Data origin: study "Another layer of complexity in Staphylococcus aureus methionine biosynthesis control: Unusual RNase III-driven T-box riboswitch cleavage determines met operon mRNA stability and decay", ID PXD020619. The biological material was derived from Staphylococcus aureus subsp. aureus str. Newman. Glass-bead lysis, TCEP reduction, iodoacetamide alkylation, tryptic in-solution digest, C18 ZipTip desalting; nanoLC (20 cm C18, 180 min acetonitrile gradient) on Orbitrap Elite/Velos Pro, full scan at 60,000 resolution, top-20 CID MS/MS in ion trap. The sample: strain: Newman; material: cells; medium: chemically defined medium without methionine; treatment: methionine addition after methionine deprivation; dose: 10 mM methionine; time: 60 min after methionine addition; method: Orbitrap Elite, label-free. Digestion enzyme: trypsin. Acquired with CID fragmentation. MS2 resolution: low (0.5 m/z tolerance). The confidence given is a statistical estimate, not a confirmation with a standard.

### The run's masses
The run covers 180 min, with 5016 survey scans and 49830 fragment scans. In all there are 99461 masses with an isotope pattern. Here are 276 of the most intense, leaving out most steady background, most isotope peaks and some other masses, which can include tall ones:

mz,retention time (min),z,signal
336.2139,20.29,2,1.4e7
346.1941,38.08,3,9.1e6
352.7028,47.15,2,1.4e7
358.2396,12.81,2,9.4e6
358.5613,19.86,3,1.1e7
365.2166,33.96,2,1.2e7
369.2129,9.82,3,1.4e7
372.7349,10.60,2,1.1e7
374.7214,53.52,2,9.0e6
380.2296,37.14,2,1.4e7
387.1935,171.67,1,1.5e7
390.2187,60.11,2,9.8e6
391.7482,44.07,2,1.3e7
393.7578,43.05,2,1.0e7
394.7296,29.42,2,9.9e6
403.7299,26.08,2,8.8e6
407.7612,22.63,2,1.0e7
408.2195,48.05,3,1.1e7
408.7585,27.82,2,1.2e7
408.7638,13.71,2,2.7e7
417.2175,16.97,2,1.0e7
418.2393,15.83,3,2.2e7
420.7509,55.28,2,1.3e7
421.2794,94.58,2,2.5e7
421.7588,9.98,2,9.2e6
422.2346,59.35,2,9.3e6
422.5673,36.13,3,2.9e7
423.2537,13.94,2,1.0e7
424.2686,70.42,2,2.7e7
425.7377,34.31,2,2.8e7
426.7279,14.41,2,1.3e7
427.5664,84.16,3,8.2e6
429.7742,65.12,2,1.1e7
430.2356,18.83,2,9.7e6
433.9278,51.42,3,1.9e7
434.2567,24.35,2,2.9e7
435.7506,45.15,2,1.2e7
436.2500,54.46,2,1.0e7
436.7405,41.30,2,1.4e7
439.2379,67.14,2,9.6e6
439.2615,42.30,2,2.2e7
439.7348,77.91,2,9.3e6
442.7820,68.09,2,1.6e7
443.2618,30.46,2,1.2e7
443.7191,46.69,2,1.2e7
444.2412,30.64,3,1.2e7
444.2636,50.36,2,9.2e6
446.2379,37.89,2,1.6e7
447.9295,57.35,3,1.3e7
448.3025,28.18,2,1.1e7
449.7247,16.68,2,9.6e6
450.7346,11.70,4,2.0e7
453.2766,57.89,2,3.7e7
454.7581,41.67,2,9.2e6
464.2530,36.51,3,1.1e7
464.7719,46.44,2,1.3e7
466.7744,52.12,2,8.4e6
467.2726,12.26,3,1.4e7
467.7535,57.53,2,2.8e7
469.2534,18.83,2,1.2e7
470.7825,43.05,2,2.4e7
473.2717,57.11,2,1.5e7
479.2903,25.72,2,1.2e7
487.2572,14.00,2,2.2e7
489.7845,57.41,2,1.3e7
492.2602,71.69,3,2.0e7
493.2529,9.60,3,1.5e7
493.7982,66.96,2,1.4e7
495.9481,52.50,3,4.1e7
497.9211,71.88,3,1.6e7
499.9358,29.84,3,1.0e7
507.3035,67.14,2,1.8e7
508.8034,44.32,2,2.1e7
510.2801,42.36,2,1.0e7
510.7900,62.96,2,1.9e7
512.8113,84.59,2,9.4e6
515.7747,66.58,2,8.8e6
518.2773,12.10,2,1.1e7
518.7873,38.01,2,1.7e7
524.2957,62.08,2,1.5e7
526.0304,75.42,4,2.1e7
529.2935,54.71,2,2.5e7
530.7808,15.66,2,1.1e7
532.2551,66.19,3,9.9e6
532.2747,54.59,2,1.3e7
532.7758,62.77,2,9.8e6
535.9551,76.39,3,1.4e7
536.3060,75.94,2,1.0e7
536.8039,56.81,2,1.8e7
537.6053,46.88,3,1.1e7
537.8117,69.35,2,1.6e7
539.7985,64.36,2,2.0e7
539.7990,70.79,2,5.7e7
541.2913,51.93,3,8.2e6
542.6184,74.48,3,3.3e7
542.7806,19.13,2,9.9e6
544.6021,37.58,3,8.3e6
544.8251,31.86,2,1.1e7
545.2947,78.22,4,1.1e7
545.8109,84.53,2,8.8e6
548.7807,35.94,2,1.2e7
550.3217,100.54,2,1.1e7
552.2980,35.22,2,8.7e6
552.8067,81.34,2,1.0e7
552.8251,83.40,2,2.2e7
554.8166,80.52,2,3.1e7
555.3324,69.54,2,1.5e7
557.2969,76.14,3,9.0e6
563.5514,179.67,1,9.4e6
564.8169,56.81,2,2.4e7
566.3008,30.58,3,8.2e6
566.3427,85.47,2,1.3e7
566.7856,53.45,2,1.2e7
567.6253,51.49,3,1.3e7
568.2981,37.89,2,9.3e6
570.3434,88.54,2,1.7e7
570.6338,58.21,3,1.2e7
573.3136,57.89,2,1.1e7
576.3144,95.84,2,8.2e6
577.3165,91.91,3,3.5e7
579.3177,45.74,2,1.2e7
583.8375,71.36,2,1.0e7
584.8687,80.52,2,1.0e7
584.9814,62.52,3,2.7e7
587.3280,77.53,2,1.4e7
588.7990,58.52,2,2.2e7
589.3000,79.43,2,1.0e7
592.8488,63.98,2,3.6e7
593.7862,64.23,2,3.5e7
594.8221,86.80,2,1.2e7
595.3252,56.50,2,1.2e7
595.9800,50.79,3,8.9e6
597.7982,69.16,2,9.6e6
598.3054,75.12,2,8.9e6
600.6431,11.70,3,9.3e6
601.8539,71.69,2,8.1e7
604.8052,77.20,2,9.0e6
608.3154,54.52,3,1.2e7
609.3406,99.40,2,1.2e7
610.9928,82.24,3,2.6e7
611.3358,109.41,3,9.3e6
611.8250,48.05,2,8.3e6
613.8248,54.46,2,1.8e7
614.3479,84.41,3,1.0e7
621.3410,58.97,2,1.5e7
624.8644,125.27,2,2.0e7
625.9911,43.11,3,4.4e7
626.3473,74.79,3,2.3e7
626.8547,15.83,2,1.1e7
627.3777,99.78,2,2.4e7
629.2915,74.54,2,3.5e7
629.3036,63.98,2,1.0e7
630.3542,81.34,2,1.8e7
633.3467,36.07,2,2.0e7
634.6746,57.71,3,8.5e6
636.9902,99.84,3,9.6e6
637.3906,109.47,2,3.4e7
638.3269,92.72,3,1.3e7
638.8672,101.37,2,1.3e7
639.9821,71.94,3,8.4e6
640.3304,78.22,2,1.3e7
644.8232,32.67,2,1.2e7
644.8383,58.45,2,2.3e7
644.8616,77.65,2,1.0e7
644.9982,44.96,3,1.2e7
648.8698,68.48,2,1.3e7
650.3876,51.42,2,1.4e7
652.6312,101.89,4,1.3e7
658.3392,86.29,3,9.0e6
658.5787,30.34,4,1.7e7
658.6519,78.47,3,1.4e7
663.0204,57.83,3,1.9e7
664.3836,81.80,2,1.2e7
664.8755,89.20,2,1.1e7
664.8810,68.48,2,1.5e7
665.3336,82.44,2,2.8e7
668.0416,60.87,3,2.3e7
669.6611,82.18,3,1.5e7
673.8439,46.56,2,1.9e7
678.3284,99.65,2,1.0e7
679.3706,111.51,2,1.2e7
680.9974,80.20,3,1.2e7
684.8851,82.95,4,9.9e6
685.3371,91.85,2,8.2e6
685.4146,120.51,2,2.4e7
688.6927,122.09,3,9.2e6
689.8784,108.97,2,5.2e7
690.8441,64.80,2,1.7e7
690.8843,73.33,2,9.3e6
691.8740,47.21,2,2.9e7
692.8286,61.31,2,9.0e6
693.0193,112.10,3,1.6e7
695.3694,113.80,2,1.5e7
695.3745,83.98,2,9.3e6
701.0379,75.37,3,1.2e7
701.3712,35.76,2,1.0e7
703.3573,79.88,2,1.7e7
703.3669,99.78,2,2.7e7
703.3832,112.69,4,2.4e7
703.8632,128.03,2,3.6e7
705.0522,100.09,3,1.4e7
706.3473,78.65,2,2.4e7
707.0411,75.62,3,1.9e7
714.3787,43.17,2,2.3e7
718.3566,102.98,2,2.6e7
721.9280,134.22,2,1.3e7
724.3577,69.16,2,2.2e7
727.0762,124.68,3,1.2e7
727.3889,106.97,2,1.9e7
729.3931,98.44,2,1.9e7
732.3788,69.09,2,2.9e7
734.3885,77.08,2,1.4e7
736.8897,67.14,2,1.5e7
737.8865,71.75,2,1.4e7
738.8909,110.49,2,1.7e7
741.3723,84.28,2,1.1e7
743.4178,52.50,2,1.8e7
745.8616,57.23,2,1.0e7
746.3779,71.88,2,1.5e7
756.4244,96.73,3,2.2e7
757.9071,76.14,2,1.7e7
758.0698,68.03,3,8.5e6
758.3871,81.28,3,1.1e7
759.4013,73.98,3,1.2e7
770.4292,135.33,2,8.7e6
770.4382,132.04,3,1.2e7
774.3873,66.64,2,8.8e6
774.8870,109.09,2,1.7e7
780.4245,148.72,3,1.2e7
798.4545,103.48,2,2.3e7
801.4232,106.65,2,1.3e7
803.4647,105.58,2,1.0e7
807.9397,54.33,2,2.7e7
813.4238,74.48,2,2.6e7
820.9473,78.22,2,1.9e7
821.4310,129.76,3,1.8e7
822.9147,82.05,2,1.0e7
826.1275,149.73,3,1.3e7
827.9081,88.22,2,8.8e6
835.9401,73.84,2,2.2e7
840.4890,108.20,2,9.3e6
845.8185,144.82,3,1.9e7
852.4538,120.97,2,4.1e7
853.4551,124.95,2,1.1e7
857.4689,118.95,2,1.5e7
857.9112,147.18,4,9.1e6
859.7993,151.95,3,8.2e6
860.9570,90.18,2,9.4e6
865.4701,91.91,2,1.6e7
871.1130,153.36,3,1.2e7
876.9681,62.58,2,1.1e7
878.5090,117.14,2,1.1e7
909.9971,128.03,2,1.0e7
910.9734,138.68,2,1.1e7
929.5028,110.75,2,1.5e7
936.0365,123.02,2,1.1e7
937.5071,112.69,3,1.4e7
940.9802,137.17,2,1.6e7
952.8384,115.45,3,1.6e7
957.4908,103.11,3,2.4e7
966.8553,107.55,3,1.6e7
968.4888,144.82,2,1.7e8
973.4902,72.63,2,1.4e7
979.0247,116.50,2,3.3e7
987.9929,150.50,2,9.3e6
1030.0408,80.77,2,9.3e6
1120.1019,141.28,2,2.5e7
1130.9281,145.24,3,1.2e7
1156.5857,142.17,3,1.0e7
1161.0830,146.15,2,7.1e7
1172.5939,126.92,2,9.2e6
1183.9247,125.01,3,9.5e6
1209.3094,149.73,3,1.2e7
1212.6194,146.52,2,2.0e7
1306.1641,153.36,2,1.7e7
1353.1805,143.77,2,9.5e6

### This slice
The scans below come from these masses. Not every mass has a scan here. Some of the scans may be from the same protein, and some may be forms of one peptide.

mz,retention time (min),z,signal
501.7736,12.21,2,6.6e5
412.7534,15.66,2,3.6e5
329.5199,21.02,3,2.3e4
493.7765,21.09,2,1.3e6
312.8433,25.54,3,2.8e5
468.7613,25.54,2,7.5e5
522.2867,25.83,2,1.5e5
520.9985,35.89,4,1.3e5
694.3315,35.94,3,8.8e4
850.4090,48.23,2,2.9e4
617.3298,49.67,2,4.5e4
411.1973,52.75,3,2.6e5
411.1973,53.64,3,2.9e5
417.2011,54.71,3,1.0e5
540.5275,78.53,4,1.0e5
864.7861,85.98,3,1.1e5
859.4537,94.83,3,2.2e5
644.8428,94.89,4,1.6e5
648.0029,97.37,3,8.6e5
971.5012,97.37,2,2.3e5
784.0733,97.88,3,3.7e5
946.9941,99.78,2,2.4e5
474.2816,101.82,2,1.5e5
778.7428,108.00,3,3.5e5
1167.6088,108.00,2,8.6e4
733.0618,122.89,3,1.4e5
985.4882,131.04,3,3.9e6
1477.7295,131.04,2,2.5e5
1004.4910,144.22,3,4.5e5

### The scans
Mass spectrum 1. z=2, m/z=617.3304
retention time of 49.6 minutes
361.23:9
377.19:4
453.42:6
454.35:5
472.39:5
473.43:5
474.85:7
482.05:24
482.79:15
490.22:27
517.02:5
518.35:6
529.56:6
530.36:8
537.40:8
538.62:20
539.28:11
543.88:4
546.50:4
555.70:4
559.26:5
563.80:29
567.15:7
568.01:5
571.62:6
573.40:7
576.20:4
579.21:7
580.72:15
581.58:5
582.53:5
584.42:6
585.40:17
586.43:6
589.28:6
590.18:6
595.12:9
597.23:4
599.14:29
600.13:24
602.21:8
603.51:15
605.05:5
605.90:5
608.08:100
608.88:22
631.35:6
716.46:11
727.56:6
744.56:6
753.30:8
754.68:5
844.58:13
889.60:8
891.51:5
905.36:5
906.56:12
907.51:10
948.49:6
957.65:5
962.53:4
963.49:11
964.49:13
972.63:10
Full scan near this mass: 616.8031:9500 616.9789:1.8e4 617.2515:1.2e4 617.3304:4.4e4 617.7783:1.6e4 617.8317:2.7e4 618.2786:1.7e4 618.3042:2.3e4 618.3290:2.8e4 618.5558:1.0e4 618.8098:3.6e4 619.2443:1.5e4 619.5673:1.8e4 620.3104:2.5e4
Putative IDs:
1. M[Oxidation]NQQLIETLK (99%)
Annotation: y3 +TLK = 361.23 | y5 +IE = 603.51 | y6 +L = 716.46 | y7 +Q = 844.58 | y8 +Q = 972.63 | y9^2+ +N = 543.88 | b4 = 518.35 | b5 +L = 631.35 | y4-H2O = 472.39 | y5-H2O = 585.40 | y4 or a4 = 490.22 | precursor-H2O^2+ = 608.08

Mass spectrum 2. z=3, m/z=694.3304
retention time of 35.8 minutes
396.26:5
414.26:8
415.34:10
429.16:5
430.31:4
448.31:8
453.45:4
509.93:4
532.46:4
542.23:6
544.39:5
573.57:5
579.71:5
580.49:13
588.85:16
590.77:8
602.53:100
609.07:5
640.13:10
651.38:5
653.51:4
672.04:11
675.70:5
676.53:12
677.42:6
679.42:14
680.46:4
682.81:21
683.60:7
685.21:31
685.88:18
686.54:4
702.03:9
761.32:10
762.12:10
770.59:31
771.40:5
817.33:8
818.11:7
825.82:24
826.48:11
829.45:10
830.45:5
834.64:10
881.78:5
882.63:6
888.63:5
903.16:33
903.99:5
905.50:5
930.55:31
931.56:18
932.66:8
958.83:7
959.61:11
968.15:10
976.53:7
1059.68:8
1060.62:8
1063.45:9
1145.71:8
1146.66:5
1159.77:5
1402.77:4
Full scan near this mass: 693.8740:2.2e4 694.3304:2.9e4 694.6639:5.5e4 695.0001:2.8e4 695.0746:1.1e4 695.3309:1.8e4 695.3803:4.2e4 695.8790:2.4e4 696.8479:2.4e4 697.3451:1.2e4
Putative IDs:
1. YLHQHPELSFHEDETAK (99%)
Annotation: y4 = 448.31 | y7 +HED = 829.45 | y7^2+ = 415.34 | y8 +F = 976.53 | y9 +S = 1063.45 | y9^2+ = 532.46 | y10^2+ +L = 588.85 | y11^2+ +E = 653.51 | y12 +P = 1402.77 | y12^2+ = 702.03 | y13^2+ +H = 770.59 | y14^2+ +Q = 834.64 | y15^2+ +H = 903.16 | y15^3+ = 602.53 | b3 +YLH = 414.26 | b4 +Q = 542.23 | b5 +H = 679.42 | b7 +PE = 905.50 | b7^2+ = 453.45 | b8^2+ +L = 509.93 | b13^2+ = 817.33 | b16^2+ +ETA = 968.15 | b3-H2O = 396.26 | b5 isotope = 680.46 | y7 isotope = 830.45

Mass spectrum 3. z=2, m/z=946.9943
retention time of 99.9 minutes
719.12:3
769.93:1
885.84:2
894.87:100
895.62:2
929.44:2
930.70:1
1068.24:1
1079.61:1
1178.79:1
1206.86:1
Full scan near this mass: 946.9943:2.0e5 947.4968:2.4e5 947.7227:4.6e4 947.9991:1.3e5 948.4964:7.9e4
Putative IDs: no peptide assigned

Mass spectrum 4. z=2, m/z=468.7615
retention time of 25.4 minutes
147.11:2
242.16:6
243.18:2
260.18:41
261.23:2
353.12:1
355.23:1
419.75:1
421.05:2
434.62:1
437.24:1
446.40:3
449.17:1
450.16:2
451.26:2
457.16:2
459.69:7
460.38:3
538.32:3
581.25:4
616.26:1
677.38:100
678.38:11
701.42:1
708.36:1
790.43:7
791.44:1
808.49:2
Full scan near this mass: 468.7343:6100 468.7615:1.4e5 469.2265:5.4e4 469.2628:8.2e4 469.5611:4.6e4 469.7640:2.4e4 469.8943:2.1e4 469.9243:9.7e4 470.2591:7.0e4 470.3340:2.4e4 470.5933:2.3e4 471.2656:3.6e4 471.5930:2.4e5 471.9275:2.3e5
Putative IDs:
1. YRELDLK (90%)
Annotation: y1 +K = 147.11 | y2 +L = 260.18 | b5 = 677.38 | b6 +L = 790.43 | y2-H2O = 242.16 | precursor-H2O^2+ = 459.69 | b5 isotope = 678.38 | b6 isotope = 791.44

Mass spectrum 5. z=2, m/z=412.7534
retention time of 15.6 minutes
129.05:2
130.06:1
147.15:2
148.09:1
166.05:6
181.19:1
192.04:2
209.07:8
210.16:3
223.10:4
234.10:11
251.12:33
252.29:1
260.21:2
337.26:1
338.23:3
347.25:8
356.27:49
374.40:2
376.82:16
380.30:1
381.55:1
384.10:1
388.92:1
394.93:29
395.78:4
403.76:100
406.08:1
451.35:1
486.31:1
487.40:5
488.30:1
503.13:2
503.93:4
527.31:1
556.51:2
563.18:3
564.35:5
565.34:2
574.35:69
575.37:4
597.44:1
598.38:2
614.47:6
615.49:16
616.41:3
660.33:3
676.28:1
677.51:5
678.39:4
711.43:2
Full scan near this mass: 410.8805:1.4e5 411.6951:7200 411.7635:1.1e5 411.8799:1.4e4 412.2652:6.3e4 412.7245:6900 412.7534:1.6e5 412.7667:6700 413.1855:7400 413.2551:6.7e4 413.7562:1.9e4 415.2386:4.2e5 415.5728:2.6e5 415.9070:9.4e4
Putative IDs:
1. IHSINIK (99%)
Annotation: y1 +K = 147.15 | y4 +INI = 487.40 | y5 +S = 574.35 | y6 +H = 711.43 | b2 +IH = 251.12 | b3 +S = 338.23 | b6 +INI = 678.39 | y6-H2O^2+ = 347.25 | b2-NH3 = 234.10 | b6-H2O = 660.33 | a2 = 223.10 | y3-H2O or y6^2+ = 356.27 | precursor-H2O^2+ = 403.76 | y4 isotope = 488.30 | y5 isotope = 575.37

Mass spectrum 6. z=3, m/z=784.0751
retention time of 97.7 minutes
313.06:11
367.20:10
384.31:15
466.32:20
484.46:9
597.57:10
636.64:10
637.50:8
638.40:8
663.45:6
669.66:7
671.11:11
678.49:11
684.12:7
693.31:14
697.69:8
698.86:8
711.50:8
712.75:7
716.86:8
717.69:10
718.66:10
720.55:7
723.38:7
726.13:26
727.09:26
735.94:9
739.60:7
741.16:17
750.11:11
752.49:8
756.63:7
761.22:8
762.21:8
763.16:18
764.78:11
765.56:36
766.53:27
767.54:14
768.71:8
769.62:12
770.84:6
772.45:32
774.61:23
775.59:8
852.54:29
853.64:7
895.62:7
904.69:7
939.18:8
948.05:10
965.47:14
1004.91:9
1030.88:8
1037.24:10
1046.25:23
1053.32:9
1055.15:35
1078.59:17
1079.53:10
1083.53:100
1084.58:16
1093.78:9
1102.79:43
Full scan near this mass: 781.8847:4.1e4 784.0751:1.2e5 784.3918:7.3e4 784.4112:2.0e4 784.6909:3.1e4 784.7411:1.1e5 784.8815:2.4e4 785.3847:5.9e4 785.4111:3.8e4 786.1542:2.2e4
Putative IDs:
1. LQTLSDDEKLELLSSDGM[Oxidation]LVK (99%)
Annotation: y6 = 678.49 | y7 +S = 765.56 | y8 +S = 852.54 | y9 +L = 965.47 | y10 +L = 1078.59 | y16^2+ = 904.69 | y17^2+ +S = 948.05 | y18^2+ +L = 1004.91 | y19^2+ +T = 1055.15 | b13^2+ = 750.11 | b19^2+ = 1053.32 | b20^2+ +V = 1102.79 | y16-H2O^2+ = 895.62 | y17-H2O^2+ = 939.18 | b20-H2O^2+ = 1093.78 | y8 isotope = 853.64 | y10 isotope = 1079.53

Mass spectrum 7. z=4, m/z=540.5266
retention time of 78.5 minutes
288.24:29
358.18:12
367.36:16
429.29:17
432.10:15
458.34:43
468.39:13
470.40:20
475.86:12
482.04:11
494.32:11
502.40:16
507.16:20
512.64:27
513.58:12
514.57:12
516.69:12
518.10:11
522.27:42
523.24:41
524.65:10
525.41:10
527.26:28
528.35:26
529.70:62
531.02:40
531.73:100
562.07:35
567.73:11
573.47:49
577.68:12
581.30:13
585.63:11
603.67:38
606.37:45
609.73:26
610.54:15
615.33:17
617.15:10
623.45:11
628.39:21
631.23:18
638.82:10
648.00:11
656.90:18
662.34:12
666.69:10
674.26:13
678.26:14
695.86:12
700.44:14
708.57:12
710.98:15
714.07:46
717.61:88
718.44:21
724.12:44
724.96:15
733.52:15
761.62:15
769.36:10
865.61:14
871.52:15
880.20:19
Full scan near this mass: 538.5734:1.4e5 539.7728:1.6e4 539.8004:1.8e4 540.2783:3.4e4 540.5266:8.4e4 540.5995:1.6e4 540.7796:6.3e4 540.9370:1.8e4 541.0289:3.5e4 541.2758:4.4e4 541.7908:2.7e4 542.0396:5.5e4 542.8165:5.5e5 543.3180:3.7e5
Putative IDs:
1. IHSINIKEFETNC[Carbamidomethyl]DGILR (99%)
Annotation: y2 +LR = 288.24 | y4 +GI = 458.34 | y5 +D = 573.47 | y6 +C[Carbamidomethyl] = 733.52 | b8^2+ = 468.39 | b10^2+ +FE = 606.37 | b11^2+ +T = 656.90 | b12^2+ +N = 714.07 | b13^3+ +C[Carbamidomethyl] = 529.70 | b15^2+ +DG = 880.20

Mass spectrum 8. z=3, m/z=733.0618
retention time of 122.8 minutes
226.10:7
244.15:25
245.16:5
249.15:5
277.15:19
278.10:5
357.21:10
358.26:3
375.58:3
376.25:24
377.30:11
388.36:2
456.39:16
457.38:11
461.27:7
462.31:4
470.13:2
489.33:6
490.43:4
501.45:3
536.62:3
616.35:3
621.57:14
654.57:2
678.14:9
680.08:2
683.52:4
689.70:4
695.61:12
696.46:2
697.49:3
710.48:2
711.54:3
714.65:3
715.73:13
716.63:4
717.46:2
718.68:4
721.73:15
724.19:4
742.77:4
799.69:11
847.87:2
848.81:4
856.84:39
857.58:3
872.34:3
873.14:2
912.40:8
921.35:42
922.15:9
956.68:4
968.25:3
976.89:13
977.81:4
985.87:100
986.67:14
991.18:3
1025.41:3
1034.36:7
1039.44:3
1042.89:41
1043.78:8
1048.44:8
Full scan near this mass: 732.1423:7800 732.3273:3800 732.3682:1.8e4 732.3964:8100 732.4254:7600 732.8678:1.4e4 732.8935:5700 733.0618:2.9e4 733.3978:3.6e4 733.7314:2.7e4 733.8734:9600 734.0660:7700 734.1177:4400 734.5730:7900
Putative IDs:
1. INEENNELGIDQLVDIIKK (99%)
Annotation: y3 +IKK = 388.36 | y4 +I = 501.45 | y5 +D = 616.35 | y6 +V = 715.73 | y8 +QL = 956.68 | y12^2+ = 678.14 | y14^2+ +NE = 799.69 | y15^2+ +N = 856.84 | y16^2+ +E = 921.35 | y17^2+ +E = 985.87 | y18^2+ +N = 1042.89 | y18^3+ = 695.61 | b3 +INE = 357.21 | y11^2+ or b11^2+ = 621.57 | b3 isotope = 358.26 | y6 isotope = 716.63

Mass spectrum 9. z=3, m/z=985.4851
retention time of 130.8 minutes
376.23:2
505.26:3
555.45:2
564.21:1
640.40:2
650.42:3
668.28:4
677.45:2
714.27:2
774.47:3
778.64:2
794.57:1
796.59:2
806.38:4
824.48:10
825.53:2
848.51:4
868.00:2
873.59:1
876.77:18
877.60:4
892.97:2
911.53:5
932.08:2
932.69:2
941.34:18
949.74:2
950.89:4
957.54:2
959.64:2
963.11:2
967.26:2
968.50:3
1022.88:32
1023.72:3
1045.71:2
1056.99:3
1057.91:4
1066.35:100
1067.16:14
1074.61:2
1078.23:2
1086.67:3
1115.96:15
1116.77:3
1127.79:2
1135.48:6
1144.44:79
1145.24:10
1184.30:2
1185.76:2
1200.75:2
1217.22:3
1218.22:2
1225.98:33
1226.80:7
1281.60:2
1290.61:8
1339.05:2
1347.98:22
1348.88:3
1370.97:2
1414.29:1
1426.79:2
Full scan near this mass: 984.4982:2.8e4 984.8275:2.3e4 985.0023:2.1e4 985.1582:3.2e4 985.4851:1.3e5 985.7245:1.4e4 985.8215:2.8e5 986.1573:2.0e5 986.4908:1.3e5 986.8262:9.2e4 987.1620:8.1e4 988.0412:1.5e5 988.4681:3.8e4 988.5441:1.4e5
Putative IDs:
1. FLDEYGVSYEPIDIVQHTPTINEFK (99%)
Annotation: y5 = 650.42 | y7 +PT = 848.51 | y9 +HT = 1086.67 | y12 +IVQ = 1426.79 | y15^2+ +PID = 876.77 | y16^2+ +E = 941.34 | y17^2+ +Y = 1022.88 | y18^2+ +S = 1066.35 | y19^2+ +V = 1115.96 | y20^2+ +G = 1144.44 | y21^2+ +Y = 1225.98 | y23^2+ +DE = 1347.98 | b4 = 505.26 | b5 +Y = 668.28 | b7 +GV = 824.48 | b8 +S = 911.53 | b7-H2O = 806.38 | b7 isotope = 825.53

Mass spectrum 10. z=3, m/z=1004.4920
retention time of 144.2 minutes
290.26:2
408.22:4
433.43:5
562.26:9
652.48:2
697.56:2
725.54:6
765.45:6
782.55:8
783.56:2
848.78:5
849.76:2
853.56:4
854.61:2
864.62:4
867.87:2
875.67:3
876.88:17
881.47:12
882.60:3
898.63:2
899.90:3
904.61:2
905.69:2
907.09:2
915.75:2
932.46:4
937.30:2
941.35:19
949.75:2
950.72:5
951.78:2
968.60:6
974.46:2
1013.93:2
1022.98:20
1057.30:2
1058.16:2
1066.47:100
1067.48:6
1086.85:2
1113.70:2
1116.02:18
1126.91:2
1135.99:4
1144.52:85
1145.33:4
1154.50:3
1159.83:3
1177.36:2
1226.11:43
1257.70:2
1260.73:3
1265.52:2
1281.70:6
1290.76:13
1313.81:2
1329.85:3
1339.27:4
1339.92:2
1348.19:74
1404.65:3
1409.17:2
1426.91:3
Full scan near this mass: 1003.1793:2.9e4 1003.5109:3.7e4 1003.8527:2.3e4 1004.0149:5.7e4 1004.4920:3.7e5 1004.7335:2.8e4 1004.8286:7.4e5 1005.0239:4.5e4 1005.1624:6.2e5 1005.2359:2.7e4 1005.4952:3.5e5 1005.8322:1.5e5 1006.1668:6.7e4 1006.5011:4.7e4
Relative to scan 9, the neutral mass is about 57.02 Da heavier. Recurring here: scan 9's y12, y15^2+, y16^2+, y17^2+, y18^2+, y19^2+, y20^2+ and y21^2+. Shifted by that mass: scan 9's b4 to 562.26, b5 to 725.54, b7 to 881.47, b8 to 968.60.
Putative IDs:
1. [Carbamidomethyl]-FLDEYGVSYEPIDIVQHTPTINEFK (90%)
Annotation: y7 = 848.78 | y9 +HT = 1086.85 | y11 +VQ = 1313.81 | y12 +I = 1426.91 | y15^2+ +PID = 876.88 | y16^2+ +E = 941.35 | y17^2+ +Y = 1022.98 | y18^2+ +S = 1066.47 | y19^2+ +V = 1116.02 | y20^2+ +G = 1144.52 | y21^2+ +Y = 1226.11 | b3 +[Carbamidomethyl]-FLD = 433.43 | b4 +E = 562.26 | b5 +Y = 725.54 | b6 +G = 782.55 | b7 +V = 881.47 | b8 +S = 968.60 | b10 +YE = 1260.73 | b9-H2O = 1113.70 | a7 = 853.56 | b6 isotope = 783.56 | y7 isotope = 849.76 | b7 isotope = 882.60

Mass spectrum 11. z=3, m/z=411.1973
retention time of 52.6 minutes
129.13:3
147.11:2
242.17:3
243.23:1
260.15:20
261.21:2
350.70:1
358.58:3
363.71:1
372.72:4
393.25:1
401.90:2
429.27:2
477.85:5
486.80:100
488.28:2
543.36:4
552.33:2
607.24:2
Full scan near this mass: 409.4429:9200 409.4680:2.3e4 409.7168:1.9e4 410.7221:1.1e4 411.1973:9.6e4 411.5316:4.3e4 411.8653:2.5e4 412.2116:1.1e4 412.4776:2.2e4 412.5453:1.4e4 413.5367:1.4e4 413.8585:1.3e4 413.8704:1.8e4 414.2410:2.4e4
Putative IDs:
1. M[Oxidation]D[Dehydrated]FNTHLDLK (70%)
2. M[Oxidation]DFNT[Dehydrated]HLDLK (15%)
Annotation (top candidate): y2 +LK = 260.15 | y4 +LD = 488.28 | b5 = 607.24 | b6^2+ +H = 372.72 | b8^2+ +LD = 486.80 | y1-H2O = 129.13 | y2-H2O = 242.17 | b8-H2O^2+ = 477.85

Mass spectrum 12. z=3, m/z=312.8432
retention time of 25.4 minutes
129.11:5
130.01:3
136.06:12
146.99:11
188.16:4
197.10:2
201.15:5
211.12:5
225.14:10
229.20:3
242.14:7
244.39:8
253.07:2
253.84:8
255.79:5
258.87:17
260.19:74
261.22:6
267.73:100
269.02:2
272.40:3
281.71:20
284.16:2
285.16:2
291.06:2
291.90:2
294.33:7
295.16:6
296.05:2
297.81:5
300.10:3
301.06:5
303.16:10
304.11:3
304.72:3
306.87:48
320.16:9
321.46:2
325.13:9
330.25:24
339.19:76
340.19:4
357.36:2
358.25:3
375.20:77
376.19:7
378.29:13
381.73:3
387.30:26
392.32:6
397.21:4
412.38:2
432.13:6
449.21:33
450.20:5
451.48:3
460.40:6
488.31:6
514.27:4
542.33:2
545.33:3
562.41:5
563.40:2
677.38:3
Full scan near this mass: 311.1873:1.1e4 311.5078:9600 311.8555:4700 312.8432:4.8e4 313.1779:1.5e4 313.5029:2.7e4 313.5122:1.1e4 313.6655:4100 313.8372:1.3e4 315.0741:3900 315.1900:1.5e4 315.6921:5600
The same neutral mass as scan 4, in a different charge state and at about the same time. Recurring here: scan 4's b5, y1 and y2.
Putative IDs:
1. YRELDLK (95%)
Annotation: y1 +K = 146.99 | y2 +L = 260.19 | y3 +D = 375.20 | y4 +L = 488.31 | y6^3+ +RE = 258.87 | b2 +YR = 320.16 | b3 +E = 449.21 | b3^2+ = 225.14 | b4^2+ +L = 281.71 | b5 +D = 677.38 | b5^2+ = 339.19 | y1-H2O = 129.11 | y2-H2O = 242.14 | y6-H2O^2+ = 378.29 | b2-NH3 = 303.16 | b5-H2O^2+ = 330.25 | precursor-H2O^3+ = 306.87 | Imm-Y = 136.06 | y3 isotope = 376.19 | b3 isotope = 450.20

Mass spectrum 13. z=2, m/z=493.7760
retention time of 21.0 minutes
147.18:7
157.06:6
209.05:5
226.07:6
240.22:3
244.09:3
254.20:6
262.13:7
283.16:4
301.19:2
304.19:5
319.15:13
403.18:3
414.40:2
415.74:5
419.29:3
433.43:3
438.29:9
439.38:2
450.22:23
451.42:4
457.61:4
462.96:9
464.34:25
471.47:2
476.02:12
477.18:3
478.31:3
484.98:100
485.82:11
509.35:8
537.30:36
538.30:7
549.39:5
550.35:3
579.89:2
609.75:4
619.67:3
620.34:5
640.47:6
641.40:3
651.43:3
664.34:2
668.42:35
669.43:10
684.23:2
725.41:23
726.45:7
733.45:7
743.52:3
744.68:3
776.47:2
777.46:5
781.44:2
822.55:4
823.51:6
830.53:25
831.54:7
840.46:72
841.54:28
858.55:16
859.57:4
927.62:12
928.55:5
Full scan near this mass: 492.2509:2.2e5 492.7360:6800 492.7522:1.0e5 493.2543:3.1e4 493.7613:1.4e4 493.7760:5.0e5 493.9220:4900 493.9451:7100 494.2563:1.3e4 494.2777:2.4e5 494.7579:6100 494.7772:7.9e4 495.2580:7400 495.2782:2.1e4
Putative IDs:
1. RPLAVMGDK (99%)
Annotation: y1 +K = 147.18 | y2 +D = 262.13 | y3 +G = 319.15 | y4 +M = 450.22 | y6 +AV = 620.34 | y7 +L = 733.45 | y8 +P = 830.53 | y8^2+ = 415.74 | b2 +RP = 254.20 | b4 +LA = 438.29 | b5 +V = 537.30 | b6 +M = 668.42 | b7 +G = 725.41 | b8 +D = 840.46 | y3-H2O = 301.19 | b6-NH3 = 651.43 | b8-NH3 = 823.51 | a5 = 509.35 | precursor-H2O^2+ = 484.98 | b4 isotope = 439.38 | y4 isotope = 451.42 | b5 isotope = 538.30 | b6 isotope = 669.43 | b7 isotope = 726.45 | y8 isotope = 831.54 | b8 isotope = 841.54

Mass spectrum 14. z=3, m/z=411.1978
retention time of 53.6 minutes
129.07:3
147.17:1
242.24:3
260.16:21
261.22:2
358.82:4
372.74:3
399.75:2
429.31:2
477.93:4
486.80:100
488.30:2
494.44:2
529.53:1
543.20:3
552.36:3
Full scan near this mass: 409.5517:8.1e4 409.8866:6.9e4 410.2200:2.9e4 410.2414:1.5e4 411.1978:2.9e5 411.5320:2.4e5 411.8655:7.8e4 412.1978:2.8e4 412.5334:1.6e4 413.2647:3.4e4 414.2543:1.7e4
Putative IDs:
1. M[Oxidation]D[Dehydrated]FNTHLDLK (70%)
2. M[Oxidation]DFNT[Dehydrated]HLDLK (15%)
Annotation (top candidate): y1 +K = 147.17 | y2 +L = 260.16 | y4 +LD = 488.30 | y8^2+ = 494.44 | b6^2+ = 372.74 | b7^2+ +L = 429.31 | b8^2+ +D = 486.80 | y1-H2O = 129.07 | y2-H2O = 242.24

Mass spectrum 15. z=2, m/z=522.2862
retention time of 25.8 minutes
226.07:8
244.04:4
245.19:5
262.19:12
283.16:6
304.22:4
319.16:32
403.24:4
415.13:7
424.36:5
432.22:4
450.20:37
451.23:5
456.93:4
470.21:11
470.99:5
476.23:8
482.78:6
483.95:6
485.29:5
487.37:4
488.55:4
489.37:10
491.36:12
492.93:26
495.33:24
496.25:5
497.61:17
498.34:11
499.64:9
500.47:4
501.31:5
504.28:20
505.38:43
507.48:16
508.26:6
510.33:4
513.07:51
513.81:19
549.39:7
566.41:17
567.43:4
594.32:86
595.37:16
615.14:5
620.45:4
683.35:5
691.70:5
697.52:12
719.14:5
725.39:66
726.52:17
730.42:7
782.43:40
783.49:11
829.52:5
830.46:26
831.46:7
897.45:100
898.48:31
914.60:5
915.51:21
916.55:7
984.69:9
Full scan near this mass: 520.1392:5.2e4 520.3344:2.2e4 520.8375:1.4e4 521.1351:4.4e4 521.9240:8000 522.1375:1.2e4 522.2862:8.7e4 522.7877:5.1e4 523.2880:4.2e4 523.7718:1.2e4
Compared with scan 13, the neutral mass is about 57.02 Da heavier. The peaks in common include scan 13's y2, y3, y4, y6 and y8. Moved by the same mass: scan 13's b4 to 495.33, b5 to 594.32, b6 to 725.39, b7 to 782.43, b8 to 897.45.
Putative IDs:
1. [Carbamidomethyl]-RPLAVMGDK (85%)
Annotation: y2 +DK = 262.19 | y3 +G = 319.16 | y4 +M = 450.20 | y5 +V = 549.39 | y6 +A = 620.45 | y8 +PL = 830.46 | b3 +[Carbamidomethyl]-RPL = 424.36 | b4 +A = 495.33 | b5 +V = 594.32 | b6 +M = 725.39 | b7 +G = 782.43 | b8 +D = 897.45 | y2-H2O = 244.04 | y2-NH3 = 245.19 | y4-H2O = 432.22 | a2 = 283.16 | a5 = 566.41 | precursor-H2O^2+ = 513.07 | y4 isotope = 451.23 | b4 isotope = 496.25 | b5 isotope = 595.37 | b6 isotope = 726.52 | b7 isotope = 783.49 | y8 isotope = 831.46 | b8 isotope = 898.48

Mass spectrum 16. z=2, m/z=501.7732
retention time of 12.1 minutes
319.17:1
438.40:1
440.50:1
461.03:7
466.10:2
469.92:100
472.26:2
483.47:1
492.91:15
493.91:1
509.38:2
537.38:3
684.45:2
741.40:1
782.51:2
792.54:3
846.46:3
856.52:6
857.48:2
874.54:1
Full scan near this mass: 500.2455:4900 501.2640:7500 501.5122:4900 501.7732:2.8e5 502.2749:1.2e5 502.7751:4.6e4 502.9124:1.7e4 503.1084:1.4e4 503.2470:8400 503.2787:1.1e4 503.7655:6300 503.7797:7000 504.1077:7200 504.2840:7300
Compared with scan 13, the neutral mass is about 15.99 Da heavier. Shared peaks include scan 13's b5 and y3. Shifted by that mass: scan 13's b6 to 684.45, b7 to 741.40, b8 to 856.52, y8 to 846.46.
Putative IDs:
1. RPLAVM[Oxidation]GDK (99%)
Annotation: y3 +GDK = 319.17 | y8 = 846.46 | b5 = 537.38 | b6 +M[Oxidation] = 684.45 | b7 +G = 741.40 | b8 +D = 856.52 | precursor-H2O^2+ = 492.91 | b8 isotope = 857.48

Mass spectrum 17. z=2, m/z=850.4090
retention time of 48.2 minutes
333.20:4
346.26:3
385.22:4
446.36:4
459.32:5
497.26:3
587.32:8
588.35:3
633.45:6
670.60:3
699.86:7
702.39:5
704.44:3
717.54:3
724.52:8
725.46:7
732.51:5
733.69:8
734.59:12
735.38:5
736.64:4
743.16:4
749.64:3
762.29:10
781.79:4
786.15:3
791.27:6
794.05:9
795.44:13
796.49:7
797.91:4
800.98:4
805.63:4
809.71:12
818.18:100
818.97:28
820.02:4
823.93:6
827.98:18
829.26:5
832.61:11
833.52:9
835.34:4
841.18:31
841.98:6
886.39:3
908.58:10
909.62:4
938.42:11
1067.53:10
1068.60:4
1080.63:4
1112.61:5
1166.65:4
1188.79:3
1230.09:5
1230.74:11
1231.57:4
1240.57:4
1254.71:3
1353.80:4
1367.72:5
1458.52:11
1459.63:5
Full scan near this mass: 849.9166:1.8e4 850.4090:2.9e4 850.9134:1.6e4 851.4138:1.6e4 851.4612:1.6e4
Putative IDs:
1. IKDIYESM[Oxidation]EEIADK (99%)
Annotation: y3 +ADK = 333.20 | y4 +I = 446.36 | y6 +EE = 704.44 | y8 +SM[Oxidation] = 938.42 | y9 +E = 1067.53 | y10 +Y = 1230.74 | y12 +DI = 1458.52 | y13^2+ +K = 794.05 | b5 = 633.45 | b6 +E = 762.29 | b10 = 1254.71 | b11 +I = 1367.72 | b7-NH3 = 832.61 | a6 = 734.59 | precursor-H2O^2+ = 841.18 | y9 isotope = 1068.60 | y10 isotope = 1231.57 | y12 isotope = 1459.63

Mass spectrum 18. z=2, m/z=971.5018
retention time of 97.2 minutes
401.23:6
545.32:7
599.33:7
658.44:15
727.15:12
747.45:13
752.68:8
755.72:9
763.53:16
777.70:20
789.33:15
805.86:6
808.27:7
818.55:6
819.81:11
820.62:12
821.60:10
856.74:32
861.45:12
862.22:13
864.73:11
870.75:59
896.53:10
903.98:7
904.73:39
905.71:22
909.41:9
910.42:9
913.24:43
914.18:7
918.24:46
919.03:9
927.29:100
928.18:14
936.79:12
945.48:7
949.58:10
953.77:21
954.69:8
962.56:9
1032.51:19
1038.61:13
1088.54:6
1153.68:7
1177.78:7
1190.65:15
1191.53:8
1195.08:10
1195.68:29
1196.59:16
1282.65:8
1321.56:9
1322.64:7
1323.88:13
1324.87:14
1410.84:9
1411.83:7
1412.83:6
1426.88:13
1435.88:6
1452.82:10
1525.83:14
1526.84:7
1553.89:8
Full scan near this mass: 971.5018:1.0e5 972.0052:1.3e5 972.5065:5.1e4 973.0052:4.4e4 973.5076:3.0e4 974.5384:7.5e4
Putative IDs:
1. ITLGFKEDQYKETWLA (99%)
Annotation: y6 = 747.45 | y8 +QY = 1038.61 | y9 +D = 1153.68 | y10 +E = 1282.65 | y11 +K = 1410.84 | y13^2+ +GF = 808.27 | y14^2+ +L = 864.73 | b7 = 789.33 | b8 +D = 904.73 | b9 +Q = 1032.51 | b10 +Y = 1195.68 | b11 +K = 1323.88 | b12 +E = 1452.82 | b12^2+ = 727.15 | b13 +T = 1553.89 | b13^2+ = 777.70 | b14^2+ +W = 870.75 | b15^2+ +L = 927.29 | b10-H2O = 1177.78 | b12-NH3 = 1435.88 | b15-H2O^2+ = 918.24 | a13 = 1525.83 | precursor-H2O^2+ = 962.56 | b8 isotope = 905.71 | b10 isotope = 1196.59 | y11 isotope = 1411.83

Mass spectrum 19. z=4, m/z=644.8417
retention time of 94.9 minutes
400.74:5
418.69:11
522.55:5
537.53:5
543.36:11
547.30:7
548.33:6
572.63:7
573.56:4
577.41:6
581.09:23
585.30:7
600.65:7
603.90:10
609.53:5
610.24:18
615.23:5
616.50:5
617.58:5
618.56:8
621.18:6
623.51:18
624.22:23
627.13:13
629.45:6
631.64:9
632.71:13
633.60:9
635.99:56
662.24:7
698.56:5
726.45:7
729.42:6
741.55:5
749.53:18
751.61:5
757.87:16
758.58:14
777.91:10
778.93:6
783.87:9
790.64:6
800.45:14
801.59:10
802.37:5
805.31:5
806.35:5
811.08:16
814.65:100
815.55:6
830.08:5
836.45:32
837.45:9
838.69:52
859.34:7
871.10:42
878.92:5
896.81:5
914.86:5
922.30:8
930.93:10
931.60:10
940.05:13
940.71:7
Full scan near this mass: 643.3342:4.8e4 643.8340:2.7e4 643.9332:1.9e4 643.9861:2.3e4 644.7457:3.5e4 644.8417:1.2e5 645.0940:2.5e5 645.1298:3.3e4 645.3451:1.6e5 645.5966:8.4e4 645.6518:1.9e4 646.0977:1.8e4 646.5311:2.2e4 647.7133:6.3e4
Putative IDs:
1. NKLQTLSDDEKLELLSSDGMLVK (99%)
Annotation: y5 = 547.30 | y6 +D = 662.24 | y7 +S = 749.53 | y8 +S = 836.45 | y8^2+ = 418.69 | y15^2+ = 838.69 | y17^2+ +SD = 940.05 | b5 = 585.30 | b13^2+ = 757.87 | b14^2+ +L = 814.65 | b15^2+ +L = 871.10 | b16^3+ +S = 610.24 | b21^3+ = 777.91 | b22^3+ +V = 811.08 | y8 isotope = 837.45

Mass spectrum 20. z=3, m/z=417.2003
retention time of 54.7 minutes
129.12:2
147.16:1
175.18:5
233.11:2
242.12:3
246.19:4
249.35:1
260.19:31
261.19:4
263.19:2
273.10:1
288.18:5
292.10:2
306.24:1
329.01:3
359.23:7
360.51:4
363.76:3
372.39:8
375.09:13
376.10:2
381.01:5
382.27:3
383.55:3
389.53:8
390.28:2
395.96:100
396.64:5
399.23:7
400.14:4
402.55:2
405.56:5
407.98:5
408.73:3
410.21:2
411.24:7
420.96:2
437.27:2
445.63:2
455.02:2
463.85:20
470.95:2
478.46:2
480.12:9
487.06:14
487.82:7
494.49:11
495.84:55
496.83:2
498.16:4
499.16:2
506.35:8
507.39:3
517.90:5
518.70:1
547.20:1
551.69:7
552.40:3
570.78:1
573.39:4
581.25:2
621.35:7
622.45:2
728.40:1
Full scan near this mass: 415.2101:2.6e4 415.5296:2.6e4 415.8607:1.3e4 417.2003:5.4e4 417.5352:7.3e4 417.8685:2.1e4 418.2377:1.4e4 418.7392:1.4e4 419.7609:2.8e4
Putative IDs:
1. M[Oxidation]DFNTHLDLK (99%)
Annotation: y2 +LK = 260.19 | y3 +D = 375.09 | y6^2+ +THL = 363.76 | y8^2+ +FN = 494.49 | y9^2+ +D = 551.69 | b8^2+ = 495.84 | b6-H2O^2+ = 372.39 | b8-NH3^2+ or b8-H2O^2+ = 487.06 | y3 isotope = 376.10

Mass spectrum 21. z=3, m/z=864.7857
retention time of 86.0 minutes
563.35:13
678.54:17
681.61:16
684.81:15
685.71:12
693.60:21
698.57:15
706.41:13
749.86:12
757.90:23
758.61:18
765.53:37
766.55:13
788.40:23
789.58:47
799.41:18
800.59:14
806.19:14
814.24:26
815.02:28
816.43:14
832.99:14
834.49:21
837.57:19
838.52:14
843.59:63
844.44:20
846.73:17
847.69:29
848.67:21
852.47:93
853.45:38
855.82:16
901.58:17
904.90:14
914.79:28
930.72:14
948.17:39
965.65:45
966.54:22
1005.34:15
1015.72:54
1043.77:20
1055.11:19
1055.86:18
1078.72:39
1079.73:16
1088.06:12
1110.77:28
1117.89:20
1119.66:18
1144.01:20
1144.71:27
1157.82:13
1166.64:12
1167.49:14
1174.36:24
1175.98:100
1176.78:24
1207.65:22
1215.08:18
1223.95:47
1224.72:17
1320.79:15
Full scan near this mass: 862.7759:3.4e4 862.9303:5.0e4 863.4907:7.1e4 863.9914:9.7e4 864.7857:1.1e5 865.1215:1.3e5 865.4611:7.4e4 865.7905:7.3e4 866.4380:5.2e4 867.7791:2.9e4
Relative to scan 19, this peptide measures about 16.00 Da heavier. Moved by the same mass, divided by the ion's charge: that scan's y5 to 563.35, y6 to 678.54, y7 to 765.53, y8 to 852.47, y17^2+ to 948.17.
Putative IDs:
1. NKLQTLSDDEKLELLSSDGM[Oxidation]LVK (99%)
Annotation: y5 = 563.35 | y6 +D = 678.54 | y7 +S = 765.53 | y8 +S = 852.47 | y9 +L = 965.65 | y10 +L = 1078.72 | y12 +LE = 1320.79 | y14^2+ +EK = 789.58 | y17^2+ +SDD = 948.17 | y19^2+ +TL = 1055.11 | y21^2+ +LQ = 1175.98 | b6 = 698.57 | b10 = 1144.71 | b12^2+ +KL = 693.60 | b16^2+ = 914.79 | b20^2+ = 1117.89 | b21^2+ +L = 1174.36 | b22^2+ +V = 1223.95 | y8-H2O = 834.49 | b18^2+ or b9 = 1015.72 | y7 isotope = 766.55 | y8 isotope = 853.45 | y9 isotope = 966.54 | y10 isotope = 1079.73

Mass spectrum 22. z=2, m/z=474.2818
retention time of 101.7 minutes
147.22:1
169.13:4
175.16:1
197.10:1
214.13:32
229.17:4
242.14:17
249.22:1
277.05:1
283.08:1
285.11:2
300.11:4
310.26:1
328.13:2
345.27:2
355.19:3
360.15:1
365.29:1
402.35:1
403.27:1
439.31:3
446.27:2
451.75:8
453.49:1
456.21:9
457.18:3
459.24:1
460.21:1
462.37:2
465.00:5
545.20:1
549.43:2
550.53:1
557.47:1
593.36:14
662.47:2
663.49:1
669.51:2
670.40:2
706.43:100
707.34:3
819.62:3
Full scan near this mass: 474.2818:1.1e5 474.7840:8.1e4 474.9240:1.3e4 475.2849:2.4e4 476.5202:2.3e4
Putative IDs:
1. [Carbamidomethyl]-AIIDIFAK (75%)
Annotation: y5 = 593.36 | y6 +I = 706.43 | y7 +I = 819.62 | b2 +[Carbamidomethyl]-AI = 242.14 | b3 +I = 355.19 | a2 = 214.13 | y6 isotope = 707.34

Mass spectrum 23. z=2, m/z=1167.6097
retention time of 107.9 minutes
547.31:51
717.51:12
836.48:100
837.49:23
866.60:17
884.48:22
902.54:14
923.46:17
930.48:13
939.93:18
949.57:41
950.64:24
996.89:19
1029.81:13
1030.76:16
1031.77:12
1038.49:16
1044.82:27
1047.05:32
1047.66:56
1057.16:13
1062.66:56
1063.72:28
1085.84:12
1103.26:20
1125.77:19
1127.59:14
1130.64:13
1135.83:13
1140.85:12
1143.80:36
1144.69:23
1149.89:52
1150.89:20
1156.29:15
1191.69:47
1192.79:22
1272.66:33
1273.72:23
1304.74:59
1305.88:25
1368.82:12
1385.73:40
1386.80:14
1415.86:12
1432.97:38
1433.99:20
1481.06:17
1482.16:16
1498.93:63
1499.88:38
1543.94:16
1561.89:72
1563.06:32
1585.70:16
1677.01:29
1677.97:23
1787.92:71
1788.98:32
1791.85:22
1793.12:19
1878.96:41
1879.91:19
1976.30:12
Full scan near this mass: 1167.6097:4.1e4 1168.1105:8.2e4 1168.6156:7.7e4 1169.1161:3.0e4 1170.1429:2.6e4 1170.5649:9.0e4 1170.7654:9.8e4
Relative to scan 6, this peptide measures about 16.00 Da lighter. Shifted by that mass, divided by the ion's charge: that scan's y8 to 836.48, y9 to 949.57, y10 to 1062.66, y18^2+ to 996.89, y19^2+ to 1047.05.
Putative IDs:
1. LQTLSDDEKLELLSSDGMLVK (99%)
Annotation: y5 = 547.31 | y8 +SSD = 836.48 | y9 +L = 949.57 | y10 +L = 1062.66 | y11 +E = 1191.69 | y12 +L = 1304.74 | y13 +K = 1432.97 | y14 +E = 1561.89 | y15 +D = 1677.01 | y16 +D = 1791.85 | y17 +S = 1878.96 | y18^2+ +L = 996.89 | y19^2+ +T = 1047.05 | b8 = 902.54 | b10 +KL = 1143.80 | b11 +E = 1272.66 | b12 +L = 1385.73 | b13 +L = 1498.93 | b16 +SSD = 1787.92 | y13-NH3 = 1415.86 | y14-H2O = 1543.94 | b8-H2O = 884.48 | b12-NH3 = 1368.82 | y8 isotope = 837.49 | y9 isotope = 950.64 | y10 isotope = 1063.72 | b10 isotope = 1144.69 | y11 isotope = 1192.79 | b11 isotope = 1273.72 | y12 isotope = 1305.88 | b12 isotope = 1386.80 | y13 isotope = 1433.99 | b13 isotope = 1499.88 | y14 isotope = 1563.06 | y15 isotope = 1677.97 | b16 isotope = 1788.98 | y17 isotope = 1879.91

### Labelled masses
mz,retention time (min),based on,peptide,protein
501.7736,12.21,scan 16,RPLAVM[Oxidation]GDK,Uncharacterized protein (A0A0H3KF92)
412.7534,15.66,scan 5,IHSINIK,Uncharacterized protein (A0A0H3K7D8)
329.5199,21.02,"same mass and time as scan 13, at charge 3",RPLAVMGDK,Uncharacterized protein (A0A0H3KF92)
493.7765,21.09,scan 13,RPLAVMGDK,Uncharacterized protein (A0A0H3KF92)
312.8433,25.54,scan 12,YRELDLK,Uncharacterized protein (A0A0H3KF92)
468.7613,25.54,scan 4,YRELDLK,Uncharacterized protein (A0A0H3KF92)
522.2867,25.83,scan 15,[Carbamidomethyl]-RPLAVMGDK,Uncharacterized protein (A0A0H3KF92)
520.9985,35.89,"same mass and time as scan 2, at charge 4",YLHQHPELSFHEDETAK,Peptidase M20 dimerisation domain-containing protein (A0A0H3K5J0)
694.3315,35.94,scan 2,YLHQHPELSFHEDETAK,Peptidase M20 dimerisation domain-containing protein (A0A0H3K5J0)
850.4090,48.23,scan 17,IKDIYESM[Oxidation]EEIADK,Uncharacterized protein (A0A0H3K7D8)
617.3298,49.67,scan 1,M[Oxidation]NQQLIETLK,Peptidase M20 dimerisation domain-containing protein (A0A0H3K5J0)
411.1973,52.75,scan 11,M[Oxidation]D[Dehydrated]FNTHLDLK (site uncertain),Uncharacterized protein (A0A0H3K7D8)
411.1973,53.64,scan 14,M[Oxidation]D[Dehydrated]FNTHLDLK (site uncertain),Uncharacterized protein (A0A0H3K7D8)
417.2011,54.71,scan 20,M[Oxidation]DFNTHLDLK,Uncharacterized protein (A0A0H3K7D8)
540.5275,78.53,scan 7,IHSINIKEFETNC[Carbamidomethyl]DGILR,Uncharacterized protein (A0A0H3K7D8)
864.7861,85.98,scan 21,NKLQTLSDDEKLELLSSDGM[Oxidation]LVK,Uncharacterized protein (A0A0H3KF92)
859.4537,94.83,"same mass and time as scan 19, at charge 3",NKLQTLSDDEKLELLSSDGMLVK,Uncharacterized protein (A0A0H3KF92)
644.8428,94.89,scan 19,NKLQTLSDDEKLELLSSDGMLVK,Uncharacterized protein (A0A0H3KF92)
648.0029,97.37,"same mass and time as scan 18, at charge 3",ITLGFKEDQYKETWLA,Uncharacterized protein (A0A0H3KF92)
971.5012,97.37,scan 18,ITLGFKEDQYKETWLA,Uncharacterized protein (A0A0H3KF92)
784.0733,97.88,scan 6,LQTLSDDEKLELLSSDGM[Oxidation]LVK,Uncharacterized protein (A0A0H3KF92)
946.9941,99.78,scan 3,unlabelled,-
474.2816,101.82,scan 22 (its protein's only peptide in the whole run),[Carbamidomethyl]-AIIDIFAK (uncertain),"psmA4, if the peptide is right (rests on one peptide)"
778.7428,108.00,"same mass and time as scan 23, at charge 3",LQTLSDDEKLELLSSDGMLVK,Uncharacterized protein (A0A0H3KF92)
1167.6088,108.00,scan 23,LQTLSDDEKLELLSSDGMLVK,Uncharacterized protein (A0A0H3KF92)
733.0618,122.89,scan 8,INEENNELGIDQLVDIIKK,NWMN_1517
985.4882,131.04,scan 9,FLDEYGVSYEPIDIVQHTPTINEFK,Uncharacterized protein (A0A0H3KF92)
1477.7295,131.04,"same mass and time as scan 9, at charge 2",FLDEYGVSYEPIDIVQHTPTINEFK,Uncharacterized protein (A0A0H3KF92)
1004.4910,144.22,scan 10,[Carbamidomethyl]-FLDEYGVSYEPIDIVQHTPTINEFK,Uncharacterized protein (A0A0H3KF92)

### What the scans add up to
- Scans 1 and 2: 2 peptides of Peptidase M20 dimerisation domain-containing protein (NWMN_0047, A0A0H3K5J0). These scans cover residues 4-13 and 25-41 of its 395 residues.
- Scans 4, 6, 9, 10, 12, 13, 15, 16, 18, 19, 21 and 23: 6 peptides of Uncharacterized protein (NWMN_0775, A0A0H3KF92). These scans cover residues 19-43 and 64-118 of its 118 residues.
- Scans 5, 7, 11, 14, 17 and 20: 4 peptides of Uncharacterized protein (NWMN_0632, A0A0H3K7D8). These scans cover residues 30-39, 140-157 and 176-189 of its 205 residues.